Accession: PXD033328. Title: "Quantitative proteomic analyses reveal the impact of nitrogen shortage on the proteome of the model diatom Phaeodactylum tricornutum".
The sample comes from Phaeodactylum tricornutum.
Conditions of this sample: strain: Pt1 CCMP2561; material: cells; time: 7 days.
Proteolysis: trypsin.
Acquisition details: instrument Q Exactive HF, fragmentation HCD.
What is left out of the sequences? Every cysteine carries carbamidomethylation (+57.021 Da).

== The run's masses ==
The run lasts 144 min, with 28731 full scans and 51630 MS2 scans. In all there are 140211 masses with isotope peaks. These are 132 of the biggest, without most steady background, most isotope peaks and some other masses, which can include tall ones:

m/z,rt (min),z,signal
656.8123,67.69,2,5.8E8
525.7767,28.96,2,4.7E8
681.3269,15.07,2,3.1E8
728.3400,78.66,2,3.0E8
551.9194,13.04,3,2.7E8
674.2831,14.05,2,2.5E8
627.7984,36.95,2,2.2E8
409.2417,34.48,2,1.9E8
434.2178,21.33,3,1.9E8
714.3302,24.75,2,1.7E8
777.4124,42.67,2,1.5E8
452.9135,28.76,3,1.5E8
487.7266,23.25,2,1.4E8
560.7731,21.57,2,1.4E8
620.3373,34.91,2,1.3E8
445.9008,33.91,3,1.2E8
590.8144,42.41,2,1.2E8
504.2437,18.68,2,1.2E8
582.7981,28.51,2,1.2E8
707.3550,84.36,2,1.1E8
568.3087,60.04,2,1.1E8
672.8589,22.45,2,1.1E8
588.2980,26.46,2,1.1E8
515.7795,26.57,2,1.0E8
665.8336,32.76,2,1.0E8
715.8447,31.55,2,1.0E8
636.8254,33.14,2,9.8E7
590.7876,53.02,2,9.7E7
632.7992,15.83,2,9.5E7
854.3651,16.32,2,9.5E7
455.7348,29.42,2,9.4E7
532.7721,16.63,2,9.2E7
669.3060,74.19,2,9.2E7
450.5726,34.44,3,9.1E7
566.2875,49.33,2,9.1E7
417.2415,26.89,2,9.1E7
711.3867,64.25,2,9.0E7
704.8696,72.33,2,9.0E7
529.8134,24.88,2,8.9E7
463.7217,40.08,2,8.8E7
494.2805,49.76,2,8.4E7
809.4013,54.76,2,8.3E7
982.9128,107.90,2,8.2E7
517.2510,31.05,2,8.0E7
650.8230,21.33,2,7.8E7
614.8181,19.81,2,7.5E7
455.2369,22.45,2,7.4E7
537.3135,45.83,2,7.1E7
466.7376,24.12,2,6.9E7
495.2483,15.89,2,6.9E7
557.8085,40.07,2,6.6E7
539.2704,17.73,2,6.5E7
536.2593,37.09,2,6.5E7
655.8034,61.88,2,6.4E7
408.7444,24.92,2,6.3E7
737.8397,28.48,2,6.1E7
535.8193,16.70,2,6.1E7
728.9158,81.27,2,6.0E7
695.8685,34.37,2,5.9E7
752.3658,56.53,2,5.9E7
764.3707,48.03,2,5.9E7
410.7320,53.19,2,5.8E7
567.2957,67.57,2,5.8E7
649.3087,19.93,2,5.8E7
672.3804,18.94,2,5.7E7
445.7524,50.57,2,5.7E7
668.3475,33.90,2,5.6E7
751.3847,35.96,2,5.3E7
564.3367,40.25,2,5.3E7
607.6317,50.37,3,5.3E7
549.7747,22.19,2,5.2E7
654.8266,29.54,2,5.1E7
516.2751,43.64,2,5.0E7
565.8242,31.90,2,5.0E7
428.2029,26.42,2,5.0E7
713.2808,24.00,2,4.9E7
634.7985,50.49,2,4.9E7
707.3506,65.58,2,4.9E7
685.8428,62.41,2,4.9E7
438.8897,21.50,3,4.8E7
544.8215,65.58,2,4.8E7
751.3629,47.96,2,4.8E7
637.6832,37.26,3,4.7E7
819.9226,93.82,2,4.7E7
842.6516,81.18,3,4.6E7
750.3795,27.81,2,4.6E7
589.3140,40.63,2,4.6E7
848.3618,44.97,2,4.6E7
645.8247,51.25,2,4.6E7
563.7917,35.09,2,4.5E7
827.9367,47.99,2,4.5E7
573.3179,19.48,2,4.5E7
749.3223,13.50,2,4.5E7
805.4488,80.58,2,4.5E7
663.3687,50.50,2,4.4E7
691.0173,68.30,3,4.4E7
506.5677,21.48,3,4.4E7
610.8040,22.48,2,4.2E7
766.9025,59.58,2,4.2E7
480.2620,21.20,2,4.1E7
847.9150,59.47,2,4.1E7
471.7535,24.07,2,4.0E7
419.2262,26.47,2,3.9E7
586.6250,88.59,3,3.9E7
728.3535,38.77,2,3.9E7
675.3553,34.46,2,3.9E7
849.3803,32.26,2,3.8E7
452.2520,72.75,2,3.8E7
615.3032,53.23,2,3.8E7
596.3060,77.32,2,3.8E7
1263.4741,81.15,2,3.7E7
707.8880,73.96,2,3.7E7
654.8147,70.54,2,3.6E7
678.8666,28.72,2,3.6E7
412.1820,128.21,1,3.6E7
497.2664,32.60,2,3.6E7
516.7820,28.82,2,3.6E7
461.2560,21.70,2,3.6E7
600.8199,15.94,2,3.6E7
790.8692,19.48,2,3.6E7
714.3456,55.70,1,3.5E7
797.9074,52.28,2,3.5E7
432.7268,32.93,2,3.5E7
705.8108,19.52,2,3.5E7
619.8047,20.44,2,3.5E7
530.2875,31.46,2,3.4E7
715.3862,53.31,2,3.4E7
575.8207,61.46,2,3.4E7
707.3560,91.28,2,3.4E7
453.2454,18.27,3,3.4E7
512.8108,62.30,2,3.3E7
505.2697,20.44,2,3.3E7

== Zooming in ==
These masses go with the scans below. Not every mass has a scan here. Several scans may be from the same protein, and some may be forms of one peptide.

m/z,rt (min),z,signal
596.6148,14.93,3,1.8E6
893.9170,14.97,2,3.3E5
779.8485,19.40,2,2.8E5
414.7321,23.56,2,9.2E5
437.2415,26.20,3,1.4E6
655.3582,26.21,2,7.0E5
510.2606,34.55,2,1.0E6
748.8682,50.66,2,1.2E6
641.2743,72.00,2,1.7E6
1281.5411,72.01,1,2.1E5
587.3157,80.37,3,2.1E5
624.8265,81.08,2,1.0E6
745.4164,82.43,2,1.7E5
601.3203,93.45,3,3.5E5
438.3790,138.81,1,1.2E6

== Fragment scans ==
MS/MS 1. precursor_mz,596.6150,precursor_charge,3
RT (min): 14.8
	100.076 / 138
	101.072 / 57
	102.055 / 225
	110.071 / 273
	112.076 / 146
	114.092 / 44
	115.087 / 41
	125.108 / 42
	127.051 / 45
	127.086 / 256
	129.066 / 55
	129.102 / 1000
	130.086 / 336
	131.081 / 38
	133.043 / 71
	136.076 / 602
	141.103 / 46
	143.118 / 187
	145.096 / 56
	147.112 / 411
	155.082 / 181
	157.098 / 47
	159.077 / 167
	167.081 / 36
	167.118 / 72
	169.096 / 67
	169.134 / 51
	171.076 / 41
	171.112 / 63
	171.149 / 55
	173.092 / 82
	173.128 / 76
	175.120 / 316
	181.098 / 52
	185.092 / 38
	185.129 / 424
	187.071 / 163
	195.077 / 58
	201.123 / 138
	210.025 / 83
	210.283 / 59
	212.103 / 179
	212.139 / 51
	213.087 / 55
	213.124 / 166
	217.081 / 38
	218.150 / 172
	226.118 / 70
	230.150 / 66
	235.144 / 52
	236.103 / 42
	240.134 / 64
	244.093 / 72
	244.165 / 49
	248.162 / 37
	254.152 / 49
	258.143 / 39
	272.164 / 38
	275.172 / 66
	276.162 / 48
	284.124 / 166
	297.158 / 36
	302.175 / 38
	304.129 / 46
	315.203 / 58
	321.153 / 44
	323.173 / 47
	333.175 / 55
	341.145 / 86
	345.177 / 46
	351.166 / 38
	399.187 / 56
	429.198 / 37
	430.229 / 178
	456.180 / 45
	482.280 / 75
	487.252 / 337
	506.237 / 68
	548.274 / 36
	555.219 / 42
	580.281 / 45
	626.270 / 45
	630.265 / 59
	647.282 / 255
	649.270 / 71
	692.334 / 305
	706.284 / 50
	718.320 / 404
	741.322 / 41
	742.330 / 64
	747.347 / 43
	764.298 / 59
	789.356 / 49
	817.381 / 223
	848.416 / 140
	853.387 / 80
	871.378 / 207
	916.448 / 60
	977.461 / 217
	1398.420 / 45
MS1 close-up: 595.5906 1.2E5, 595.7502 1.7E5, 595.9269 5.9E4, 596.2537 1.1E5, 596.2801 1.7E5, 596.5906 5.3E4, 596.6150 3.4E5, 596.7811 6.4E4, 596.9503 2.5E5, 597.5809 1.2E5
Explained peaks: 147.112 [y1 +K], 333.175 [y3 +GE], 430.229 [y4 +P], 487.252 [y5 +G], 647.282 [y6 +C], 718.320 [y7 +A], 817.381 [y8 +V], 916.448 [y9 +V], 230.150 [b2 +TK], 345.177 [b3 +D], 173.092 [b3^2], 742.330 [b7], 871.378 [b8 +E], 129.102 [y1-H2O], 130.086 [y1-NH3], 258.143 [y2-H2O], 630.265 [y6-NH3], 212.139 [b2-H2O], 213.124 [b2-NH3], 747.347 [b15-H2O^2], 212.103 [internal-GPG], 284.124 [internal-PGE], 341.145 [internal-PNE], 102.055 [imm. E], 133.043 [imm. C(cam)]
Plausible peptides:
1. TKDPNEGEVVACGPGEK selected as M+1 99%
Protein: Uncharacterized protein (PTTT1_LOCUS29696, A0A8J9S7N3)

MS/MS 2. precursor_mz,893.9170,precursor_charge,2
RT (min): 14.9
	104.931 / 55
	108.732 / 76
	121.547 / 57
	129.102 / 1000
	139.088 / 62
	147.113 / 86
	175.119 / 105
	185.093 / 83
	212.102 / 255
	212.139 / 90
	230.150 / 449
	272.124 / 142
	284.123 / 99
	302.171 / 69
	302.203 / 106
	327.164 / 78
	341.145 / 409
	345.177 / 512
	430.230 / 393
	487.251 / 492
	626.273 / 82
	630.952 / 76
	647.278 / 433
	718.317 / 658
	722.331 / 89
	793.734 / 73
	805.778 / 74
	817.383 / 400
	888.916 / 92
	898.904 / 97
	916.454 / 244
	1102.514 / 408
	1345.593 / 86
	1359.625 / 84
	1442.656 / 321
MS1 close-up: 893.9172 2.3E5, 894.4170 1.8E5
Explained peaks: 147.113 [y1 +K], 430.230 [y4 +PGE], 487.251 [y5 +G], 647.278 [y6 +C], 718.317 [y7 +A], 817.383 [y8 +V], 916.454 [y9 +V], 1102.514 [y11 +GE], 1345.593 [y13 +NE], 1442.656 [y14 +P], 230.150 [b2 +TK], 345.177 [b3 +D], 129.102 [y1-H2O], 212.139 [b2-H2O], 327.164 [b3-H2O], 212.102 [internal-PN], 284.123 [internal-PGE], 341.145 [internal-PNE], 626.273 [internal-PNEGEV]
Plausible peptides:
1. TKDPNEGEVVACGPGEK 99%
Protein: Uncharacterized protein (PTTT1_LOCUS29696, A0A8J9S7N3)

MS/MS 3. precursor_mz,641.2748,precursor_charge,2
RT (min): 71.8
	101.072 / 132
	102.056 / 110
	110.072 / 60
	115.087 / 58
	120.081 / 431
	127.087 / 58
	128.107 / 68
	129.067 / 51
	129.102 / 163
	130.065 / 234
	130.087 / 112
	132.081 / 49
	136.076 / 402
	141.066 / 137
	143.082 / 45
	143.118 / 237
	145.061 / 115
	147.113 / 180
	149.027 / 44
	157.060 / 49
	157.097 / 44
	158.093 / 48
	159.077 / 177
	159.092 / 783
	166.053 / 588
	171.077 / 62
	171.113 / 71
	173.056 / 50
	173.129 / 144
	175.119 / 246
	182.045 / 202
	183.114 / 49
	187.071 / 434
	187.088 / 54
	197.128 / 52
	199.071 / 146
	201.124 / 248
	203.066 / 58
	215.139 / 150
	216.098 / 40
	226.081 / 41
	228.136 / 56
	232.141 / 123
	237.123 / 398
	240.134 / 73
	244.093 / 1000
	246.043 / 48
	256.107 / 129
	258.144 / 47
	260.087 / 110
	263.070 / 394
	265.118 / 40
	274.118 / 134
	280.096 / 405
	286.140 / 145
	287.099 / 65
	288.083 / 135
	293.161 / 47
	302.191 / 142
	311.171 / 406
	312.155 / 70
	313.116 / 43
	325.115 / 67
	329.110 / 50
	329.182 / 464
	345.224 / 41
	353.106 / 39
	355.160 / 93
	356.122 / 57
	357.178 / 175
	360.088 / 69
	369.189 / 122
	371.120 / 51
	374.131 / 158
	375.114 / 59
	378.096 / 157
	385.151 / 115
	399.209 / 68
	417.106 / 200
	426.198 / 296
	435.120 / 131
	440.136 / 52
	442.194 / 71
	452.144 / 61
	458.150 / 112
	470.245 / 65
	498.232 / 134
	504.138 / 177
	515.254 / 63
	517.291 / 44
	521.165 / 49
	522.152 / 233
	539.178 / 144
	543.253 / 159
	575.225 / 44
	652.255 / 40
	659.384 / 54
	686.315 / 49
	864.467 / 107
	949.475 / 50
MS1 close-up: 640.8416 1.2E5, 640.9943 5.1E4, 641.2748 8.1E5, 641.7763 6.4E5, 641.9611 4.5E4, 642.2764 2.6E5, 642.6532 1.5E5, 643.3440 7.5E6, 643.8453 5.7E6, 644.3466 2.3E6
Explained peaks: 166.053 [y1 +M(+15.99)], 280.096 [y2 +N], 452.144 [y4 +GD], 539.178 [y5 +S], 652.255 [y6 +L], 187.071 [b2 +AD], 244.093 [b3 +G], 357.178 [b4 +L], 543.253 [b5 +W], 102.056 [y1-CH4SO], 263.070 [y2-NH3], 378.096 [y3-NH3], 435.120 [y4-NH3], 521.165 [y5-H2O], 522.152 [y5-NH3], 226.081 [b3-H2O], 159.077 [a2], 216.098 [a3], 329.182 [a4], 240.134 [internal-LSG-H2O], 258.144 [internal-LSG], 260.087 [internal-SGD], 286.140 [internal-DGL], 287.099 [internal-GDN], 374.131 [internal-SGDN], 159.092 [imm. W]
Plausible peptides:
1. ADGLWSLSGDNM(+15.99) 99%
Protein: Ketoreductase domain-containing protein (PTTT1_LOCUS12679, A0A8J9T1X4)

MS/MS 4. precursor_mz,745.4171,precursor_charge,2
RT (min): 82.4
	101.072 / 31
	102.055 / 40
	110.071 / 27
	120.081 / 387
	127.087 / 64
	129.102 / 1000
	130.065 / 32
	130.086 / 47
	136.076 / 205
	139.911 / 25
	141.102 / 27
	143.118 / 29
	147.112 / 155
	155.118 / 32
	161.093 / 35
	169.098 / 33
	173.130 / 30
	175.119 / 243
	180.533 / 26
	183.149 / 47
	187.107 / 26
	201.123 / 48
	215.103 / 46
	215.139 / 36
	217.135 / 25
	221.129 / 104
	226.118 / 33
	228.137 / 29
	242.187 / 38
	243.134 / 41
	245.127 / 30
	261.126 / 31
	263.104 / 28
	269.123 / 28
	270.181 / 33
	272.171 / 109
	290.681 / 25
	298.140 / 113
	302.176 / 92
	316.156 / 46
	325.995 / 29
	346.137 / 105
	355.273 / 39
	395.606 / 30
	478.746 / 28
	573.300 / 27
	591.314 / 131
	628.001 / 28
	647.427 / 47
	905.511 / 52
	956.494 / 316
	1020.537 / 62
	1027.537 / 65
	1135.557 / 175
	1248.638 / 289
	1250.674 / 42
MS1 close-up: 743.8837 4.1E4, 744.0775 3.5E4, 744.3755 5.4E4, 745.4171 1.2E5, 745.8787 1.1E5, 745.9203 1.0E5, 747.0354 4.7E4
Explained peaks: 175.119 [y1 +R], 647.427 [y5], 905.511 [y7 +EE], 1020.537 [y8 +D], 1135.557 [y9 +D], 1248.638 [y10 +I], 242.187 [b2 +IK], 355.273 [b3 +I], 956.494 [b8], 478.746 [b8^2], 102.055 [imm. E], 120.081 [imm. F]
Plausible peptides:
1. IKIDDEELVLFR 99%
Protein: Uncharacterized protein (PTTT1_LOCUS29696, A0A8J9S7N3)

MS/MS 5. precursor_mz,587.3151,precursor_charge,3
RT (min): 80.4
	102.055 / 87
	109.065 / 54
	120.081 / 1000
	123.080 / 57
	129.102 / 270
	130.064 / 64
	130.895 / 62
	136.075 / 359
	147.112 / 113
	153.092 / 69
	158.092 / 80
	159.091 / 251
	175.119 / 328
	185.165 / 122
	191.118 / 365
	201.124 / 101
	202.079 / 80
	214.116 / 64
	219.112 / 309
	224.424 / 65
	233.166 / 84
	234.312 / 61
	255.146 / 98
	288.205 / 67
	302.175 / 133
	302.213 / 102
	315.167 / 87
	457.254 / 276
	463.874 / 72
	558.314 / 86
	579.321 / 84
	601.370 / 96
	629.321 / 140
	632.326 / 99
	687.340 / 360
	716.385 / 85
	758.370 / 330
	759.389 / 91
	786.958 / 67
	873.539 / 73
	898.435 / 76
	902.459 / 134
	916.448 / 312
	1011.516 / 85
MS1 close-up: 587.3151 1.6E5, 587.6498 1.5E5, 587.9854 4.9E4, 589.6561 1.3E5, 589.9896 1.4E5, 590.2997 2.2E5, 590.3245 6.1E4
Explained peaks: 175.119 [y1 +R], 457.254 [y4 +NAP], 687.340 [y6 +TE], 758.370 [y7 +A], 916.448 [y9 +SA], 219.112 [b2 +AF], 158.092 [y1-NH3], 255.146 [y2-NH3], 898.435 [y9-H2O], 1011.516 [y10-H2O], 191.118 [a2], 201.124 [internal-SL], 214.116 [internal-VN], 315.167 [internal-NSL], 102.055 [imm. E], 120.081 [imm. F]
Plausible peptides:
1. AFVNSLVLSAATENAPR 90%
Protein: Ketoreductase domain-containing protein (PTTT1_LOCUS12679, A0A8J9T1X4)

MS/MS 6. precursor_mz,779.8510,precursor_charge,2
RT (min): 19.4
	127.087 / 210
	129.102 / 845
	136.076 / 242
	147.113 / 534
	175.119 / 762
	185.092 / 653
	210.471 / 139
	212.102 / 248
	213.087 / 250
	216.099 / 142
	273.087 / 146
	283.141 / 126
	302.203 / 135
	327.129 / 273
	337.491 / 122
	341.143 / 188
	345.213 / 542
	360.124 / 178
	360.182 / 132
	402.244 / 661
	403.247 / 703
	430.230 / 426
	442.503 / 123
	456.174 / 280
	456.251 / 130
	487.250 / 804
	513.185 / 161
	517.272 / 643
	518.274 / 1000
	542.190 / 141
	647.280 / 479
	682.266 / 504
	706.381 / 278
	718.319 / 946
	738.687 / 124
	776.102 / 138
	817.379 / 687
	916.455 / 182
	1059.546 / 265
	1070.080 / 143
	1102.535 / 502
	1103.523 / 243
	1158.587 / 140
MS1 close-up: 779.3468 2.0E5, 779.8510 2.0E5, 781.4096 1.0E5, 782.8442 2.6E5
Explained peaks: 147.113 [y1 +K], 430.230 [y4 +PGE], 487.250 [y5 +G], 647.280 [y6 +C], 718.319 [y7 +A], 817.379 [y8 +V], 916.455 [y9 +V], 213.087 [b2 +DP], 327.129 [b3 +N], 456.174 [b4 +E], 129.102 [y1-H2O], 185.092 [a2], 212.102 [internal-GPG], 341.143 [internal-PNE]
Plausible peptides:
1. DPNEGEVVACGPGEK selected as M+1 99%
Protein: Uncharacterized protein (PTTT1_LOCUS29696, A0A8J9S7N3)

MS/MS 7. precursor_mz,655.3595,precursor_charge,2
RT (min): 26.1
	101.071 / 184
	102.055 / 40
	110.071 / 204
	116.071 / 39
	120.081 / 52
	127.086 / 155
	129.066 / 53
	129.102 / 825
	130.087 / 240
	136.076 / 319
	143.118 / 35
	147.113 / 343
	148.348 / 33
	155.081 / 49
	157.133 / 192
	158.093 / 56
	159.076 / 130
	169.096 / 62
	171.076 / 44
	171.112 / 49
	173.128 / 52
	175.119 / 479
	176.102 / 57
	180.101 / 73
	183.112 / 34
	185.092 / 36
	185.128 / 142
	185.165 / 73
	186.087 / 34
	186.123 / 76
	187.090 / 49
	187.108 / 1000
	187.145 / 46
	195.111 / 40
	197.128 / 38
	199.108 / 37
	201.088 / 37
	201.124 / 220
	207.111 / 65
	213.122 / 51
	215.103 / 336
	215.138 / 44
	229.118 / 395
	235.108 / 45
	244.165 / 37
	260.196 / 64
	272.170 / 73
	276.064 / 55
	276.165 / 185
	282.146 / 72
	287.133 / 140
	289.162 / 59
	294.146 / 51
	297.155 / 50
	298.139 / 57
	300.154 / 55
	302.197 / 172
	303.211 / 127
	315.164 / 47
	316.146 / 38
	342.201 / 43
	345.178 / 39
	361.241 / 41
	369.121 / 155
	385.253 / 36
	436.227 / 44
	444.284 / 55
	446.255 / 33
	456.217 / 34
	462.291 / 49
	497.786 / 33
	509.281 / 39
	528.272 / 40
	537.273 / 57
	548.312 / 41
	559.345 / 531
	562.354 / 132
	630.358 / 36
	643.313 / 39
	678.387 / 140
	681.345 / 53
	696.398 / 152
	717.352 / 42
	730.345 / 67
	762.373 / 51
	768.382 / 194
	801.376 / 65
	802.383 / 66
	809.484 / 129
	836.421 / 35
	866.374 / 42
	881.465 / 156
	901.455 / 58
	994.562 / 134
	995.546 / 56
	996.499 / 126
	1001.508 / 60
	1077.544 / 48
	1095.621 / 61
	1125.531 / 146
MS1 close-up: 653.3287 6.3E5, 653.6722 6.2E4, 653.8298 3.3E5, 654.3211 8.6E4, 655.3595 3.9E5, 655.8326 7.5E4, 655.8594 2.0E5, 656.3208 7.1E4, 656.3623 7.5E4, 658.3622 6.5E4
Explained peaks: 147.113 [y1 +K], 260.196 [y2 +L], 361.241 [y3 +T], 462.291 [y4 +T], 559.345 [y5 +P], 696.398 [y6 +H], 809.484 [y7 +L], 994.562 [y9 +GQ], 497.786 [y9^2], 1095.621 [y10 +T], 548.312 [y10^2], 215.103 [b2 +DV], 316.146 [b3 +T], 129.102 [y1-H2O], 130.087 [y1-NH3], 444.284 [y4-H2O], 678.387 [y6-H2O], 298.139 [b3-H2O], 187.108 [a2], 282.146 [internal-PTT-H2O], 287.133 [internal-TGQ], 300.154 [internal-PTT], 436.227 [internal-GQLH], 101.071 [imm. Q], 110.071 [imm. H]
Plausible peptides:
1. DVTGQLHPTTLK 99%
Protein: Uncharacterized protein (PTTT1_LOCUS29696, A0A8J9S7N3)

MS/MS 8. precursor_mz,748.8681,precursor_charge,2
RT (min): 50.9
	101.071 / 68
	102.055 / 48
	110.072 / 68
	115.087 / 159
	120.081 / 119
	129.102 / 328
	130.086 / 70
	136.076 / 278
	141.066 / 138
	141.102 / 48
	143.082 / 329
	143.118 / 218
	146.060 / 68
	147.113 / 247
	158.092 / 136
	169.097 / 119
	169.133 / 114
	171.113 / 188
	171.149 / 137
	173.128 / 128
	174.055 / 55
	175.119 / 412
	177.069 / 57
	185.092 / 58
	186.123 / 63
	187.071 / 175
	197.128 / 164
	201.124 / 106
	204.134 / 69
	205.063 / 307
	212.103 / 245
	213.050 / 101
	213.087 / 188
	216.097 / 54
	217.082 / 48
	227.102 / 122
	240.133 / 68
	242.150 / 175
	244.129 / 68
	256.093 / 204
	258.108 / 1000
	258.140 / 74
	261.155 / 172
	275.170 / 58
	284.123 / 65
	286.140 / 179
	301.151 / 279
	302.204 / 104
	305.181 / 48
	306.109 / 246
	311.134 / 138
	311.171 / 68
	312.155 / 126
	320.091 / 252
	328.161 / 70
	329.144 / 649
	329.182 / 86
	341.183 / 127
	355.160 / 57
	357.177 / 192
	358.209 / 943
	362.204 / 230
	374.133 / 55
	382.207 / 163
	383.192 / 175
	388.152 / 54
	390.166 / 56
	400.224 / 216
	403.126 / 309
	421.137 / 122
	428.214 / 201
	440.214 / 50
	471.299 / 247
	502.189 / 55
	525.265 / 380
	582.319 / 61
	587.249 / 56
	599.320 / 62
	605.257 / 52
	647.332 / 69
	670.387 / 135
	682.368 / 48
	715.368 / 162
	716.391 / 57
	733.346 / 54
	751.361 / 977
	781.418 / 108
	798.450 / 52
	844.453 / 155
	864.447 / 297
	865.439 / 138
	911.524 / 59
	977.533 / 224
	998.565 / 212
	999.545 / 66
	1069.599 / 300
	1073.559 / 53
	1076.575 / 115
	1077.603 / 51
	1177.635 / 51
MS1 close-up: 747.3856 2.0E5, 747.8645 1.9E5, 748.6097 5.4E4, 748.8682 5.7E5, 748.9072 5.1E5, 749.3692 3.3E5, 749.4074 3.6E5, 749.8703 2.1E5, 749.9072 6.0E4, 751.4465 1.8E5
Explained peaks: 147.113 [y1 +K], 305.181 [y3 +GT], 362.204 [y4 +G], 525.265 [y5 +Y], 751.361 [y7 +PE], 864.447 [y8 +L], 977.533 [y9 +L], 1177.635 [y11 +TV], 205.063 [b2 +M(+15.99)G], 320.091 [b3 +D], 421.137 [b4 +T], 129.102 [y1-H2O], 130.086 [y1-NH3], 733.346 [y7-H2O], 141.066 [b2-CH4SO], 256.093 [b3-CH4SO], 403.126 [b4-H2O], 177.069 [a2], 216.097 [internal-GGT], 390.166 [internal-PEY], 605.257 [internal-PEYGGT], 102.055 [imm. E], 136.076 [imm. Y]
Plausible peptides:
1. M(+15.99)GDTVLLPEYGGTK 98%
Protein: Uncharacterized protein (PTTT1_LOCUS29696, A0A8J9S7N3)

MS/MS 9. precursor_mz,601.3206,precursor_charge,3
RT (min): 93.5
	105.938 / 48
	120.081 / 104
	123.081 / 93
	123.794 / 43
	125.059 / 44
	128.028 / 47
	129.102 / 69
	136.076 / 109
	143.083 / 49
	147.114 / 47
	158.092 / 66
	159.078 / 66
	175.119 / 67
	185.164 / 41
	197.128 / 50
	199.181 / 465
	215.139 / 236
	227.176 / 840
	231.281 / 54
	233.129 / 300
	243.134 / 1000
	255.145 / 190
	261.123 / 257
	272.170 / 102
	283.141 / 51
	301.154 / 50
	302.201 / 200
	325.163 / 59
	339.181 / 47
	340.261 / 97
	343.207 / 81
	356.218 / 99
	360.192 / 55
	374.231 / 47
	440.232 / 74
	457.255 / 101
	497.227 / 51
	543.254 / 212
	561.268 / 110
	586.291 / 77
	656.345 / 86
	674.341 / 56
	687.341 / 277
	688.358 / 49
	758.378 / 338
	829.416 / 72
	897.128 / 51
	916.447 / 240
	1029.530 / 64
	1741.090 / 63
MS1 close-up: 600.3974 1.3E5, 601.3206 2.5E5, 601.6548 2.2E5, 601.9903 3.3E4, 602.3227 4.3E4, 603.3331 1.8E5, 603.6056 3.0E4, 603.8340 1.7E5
Compared with scan 5, this peptide measures about 42.02 Da heavier. Recurring here: scan 5's y1, y4, y6, y7 and y9. Moved by the same mass: scan 5's b2 to 261.123.
Explained peaks: 175.119 [y1 +R], 272.170 [y2 +P], 343.207 [y3 +A], 457.255 [y4 +N], 586.291 [y5 +E], 687.341 [y6 +T], 758.378 [y7 +A], 829.416 [y8 +A], 916.447 [y9 +S], 1029.530 [y10 +L], 261.123 [b2 +(+42.01)-AF], 360.192 [b3 +V], 561.268 [b5 +NS], 674.341 [b6 +L], 158.092 [y1-NH3], 255.145 [y2-NH3], 440.232 [y4-NH3], 543.254 [b5-H2O], 656.345 [b6-H2O], 233.129 [a2], 143.083 [internal-AA], 159.078 [internal-SA], 283.141 [internal-NAP], 120.081 [imm. F]
Plausible peptides:
1. (+42.01)-AFVNSLVLSAATENAPR 85%
Protein: Ketoreductase domain-containing protein (PTTT1_LOCUS12679, A0A8J9T1X4)

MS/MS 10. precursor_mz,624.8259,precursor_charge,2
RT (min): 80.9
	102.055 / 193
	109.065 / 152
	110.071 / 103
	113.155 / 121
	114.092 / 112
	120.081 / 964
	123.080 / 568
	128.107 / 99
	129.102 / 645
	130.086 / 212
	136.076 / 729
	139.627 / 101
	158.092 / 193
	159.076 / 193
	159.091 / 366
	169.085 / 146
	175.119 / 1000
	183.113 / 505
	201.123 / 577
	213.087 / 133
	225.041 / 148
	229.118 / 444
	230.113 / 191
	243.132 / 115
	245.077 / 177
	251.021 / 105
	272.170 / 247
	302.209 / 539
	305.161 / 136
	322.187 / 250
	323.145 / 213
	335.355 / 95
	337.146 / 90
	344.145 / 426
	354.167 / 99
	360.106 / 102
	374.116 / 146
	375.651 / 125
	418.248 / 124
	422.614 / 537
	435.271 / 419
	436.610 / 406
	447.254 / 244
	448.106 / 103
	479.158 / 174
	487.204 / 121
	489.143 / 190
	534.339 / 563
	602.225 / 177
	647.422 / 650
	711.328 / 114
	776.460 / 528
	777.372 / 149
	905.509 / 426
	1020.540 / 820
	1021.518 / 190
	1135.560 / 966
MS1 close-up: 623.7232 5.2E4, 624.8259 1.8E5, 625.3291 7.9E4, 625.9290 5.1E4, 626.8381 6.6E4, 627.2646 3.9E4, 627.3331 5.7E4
Compared with scan 4, the neutral mass is about 241.18 Da lighter. Shared peaks include scan 4's y1, y5, y7, y8 and y9.
Explained peaks: 175.119 [y1 +R], 322.187 [y2 +F], 435.271 [y3 +L], 534.339 [y4 +V], 647.422 [y5 +L], 776.460 [y6 +E], 905.509 [y7 +E], 1020.540 [y8 +D], 1135.560 [y9 +D], 229.118 [b2 +ID], 344.145 [b3 +D], 602.225 [b5 +EE], 158.092 [y1-NH3], 305.161 [y2-NH3], 418.248 [y3-NH3], 201.123 [a2], 243.132 [internal-EL], 245.077 [internal-DE], 360.106 [internal-DDE], 374.116 [internal-DEE], 487.204 [internal-DEEL], 489.143 [internal-DDEE], 102.055 [imm. E], 120.081 [imm. F]
Plausible peptides:
1. IDDEELVLFR 99%
Protein: Uncharacterized protein (PTTT1_LOCUS29696, A0A8J9S7N3)

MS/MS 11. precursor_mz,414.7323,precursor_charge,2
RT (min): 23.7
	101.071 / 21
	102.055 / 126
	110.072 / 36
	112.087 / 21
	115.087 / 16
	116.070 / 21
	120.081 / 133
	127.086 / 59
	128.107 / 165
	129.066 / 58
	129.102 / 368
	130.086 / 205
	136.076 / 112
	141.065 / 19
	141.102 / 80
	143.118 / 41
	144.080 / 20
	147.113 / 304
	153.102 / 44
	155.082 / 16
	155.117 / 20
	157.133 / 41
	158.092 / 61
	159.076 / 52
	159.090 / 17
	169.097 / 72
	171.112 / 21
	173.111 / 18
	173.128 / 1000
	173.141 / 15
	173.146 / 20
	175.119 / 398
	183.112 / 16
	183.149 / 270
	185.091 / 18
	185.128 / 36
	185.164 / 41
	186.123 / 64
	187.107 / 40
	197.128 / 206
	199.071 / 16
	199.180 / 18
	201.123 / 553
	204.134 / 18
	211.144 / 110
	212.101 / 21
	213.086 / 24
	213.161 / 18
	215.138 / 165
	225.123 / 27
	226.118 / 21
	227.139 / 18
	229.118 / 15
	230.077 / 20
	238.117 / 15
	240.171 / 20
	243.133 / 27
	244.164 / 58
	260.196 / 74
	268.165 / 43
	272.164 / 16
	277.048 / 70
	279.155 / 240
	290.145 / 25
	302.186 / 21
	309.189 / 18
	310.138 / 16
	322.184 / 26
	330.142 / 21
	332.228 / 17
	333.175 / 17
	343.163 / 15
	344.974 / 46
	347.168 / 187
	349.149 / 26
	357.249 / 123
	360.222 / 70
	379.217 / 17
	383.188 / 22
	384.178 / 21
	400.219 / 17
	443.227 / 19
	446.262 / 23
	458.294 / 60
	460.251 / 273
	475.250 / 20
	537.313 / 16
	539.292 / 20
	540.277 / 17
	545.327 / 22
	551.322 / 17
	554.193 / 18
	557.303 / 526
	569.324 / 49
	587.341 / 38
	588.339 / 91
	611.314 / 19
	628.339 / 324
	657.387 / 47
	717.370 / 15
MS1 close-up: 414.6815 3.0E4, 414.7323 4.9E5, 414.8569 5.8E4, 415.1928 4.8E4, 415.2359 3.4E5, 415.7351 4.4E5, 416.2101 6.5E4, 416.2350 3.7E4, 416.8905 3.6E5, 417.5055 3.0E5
Explained peaks: 175.119 [y1 +R], 290.145 [y2 +D], 347.168 [y3 +G], 460.251 [y4 +L], 557.303 [y5 +P], 279.155 [y5^2], 628.339 [y6 +A], 201.123 [b2 +SL], 158.092 [y1-NH3], 330.142 [y3-NH3], 443.227 [y4-NH3], 539.292 [y5-H2O], 540.277 [y5-NH3], 611.314 [y6-NH3], 183.112 [b2-H2O], 173.128 [a2], 244.164 [a3], 141.102 [internal-AP-CO], 143.118 [internal-LG-CO], 157.133 [internal-LA-CO], 169.097 [internal-AP], 171.112 [internal-LG], 183.149 [internal-PL-CO], 185.128 [internal-LA], 211.144 [internal-PL], 268.165 [internal-PLG], 112.087 [imm. R-NH3]
Plausible peptides:
1. SLAPLGDR 99%
Protein: Uncharacterized protein (PTTT1_LOCUS29696, A0A8J9S7N3)

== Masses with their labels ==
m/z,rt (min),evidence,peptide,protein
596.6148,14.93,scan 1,TKDPNEGEVVACGPGEK selected as M+1,Uncharacterized protein (A0A8J9S7N3)
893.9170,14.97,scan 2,TKDPNEGEVVACGPGEK,Uncharacterized protein (A0A8J9S7N3)
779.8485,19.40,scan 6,DPNEGEVVACGPGEK selected as M+1,Uncharacterized protein (A0A8J9S7N3)
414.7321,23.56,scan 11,SLAPLGDR,Uncharacterized protein (A0A8J9S7N3)
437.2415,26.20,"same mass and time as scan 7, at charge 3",DVTGQLHPTTLK,Uncharacterized protein (A0A8J9S7N3)
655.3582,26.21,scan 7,DVTGQLHPTTLK,Uncharacterized protein (A0A8J9S7N3)
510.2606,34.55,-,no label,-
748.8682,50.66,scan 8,M(+15.99)GDTVLLPEYGGTK,Uncharacterized protein (A0A8J9S7N3)
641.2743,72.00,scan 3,ADGLWSLSGDNM(+15.99),Ketoreductase domain-containing protein (A0A8J9T1X4)
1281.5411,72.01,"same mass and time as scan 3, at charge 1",ADGLWSLSGDNM(+15.99),Ketoreductase domain-containing protein (A0A8J9T1X4)
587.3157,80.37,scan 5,AFVNSLVLSAATENAPR,Ketoreductase domain-containing protein (A0A8J9T1X4)
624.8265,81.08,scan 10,IDDEELVLFR,Uncharacterized protein (A0A8J9S7N3)
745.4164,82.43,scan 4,IKIDDEELVLFR,Uncharacterized protein (A0A8J9S7N3)
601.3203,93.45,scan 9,(+42.01)-AFVNSLVLSAATENAPR,Ketoreductase domain-containing protein (A0A8J9T1X4)
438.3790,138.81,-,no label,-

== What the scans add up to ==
- Scans 1, 2, 4, 6, 7, 8, 10 and 11: 7 peptides of Uncharacterized protein (PTTT1_LOCUS29696, A0A8J9S7N3). These scans cover residues 3-10 and 33-87 of its 96 residues.
- Scans 3, 5 and 9: 2 peptides of Ketoreductase domain-containing protein (PTTT1_LOCUS12679, A0A8J9T1X4). These scans cover residues 177-193 and 258-269 of its 269 residues.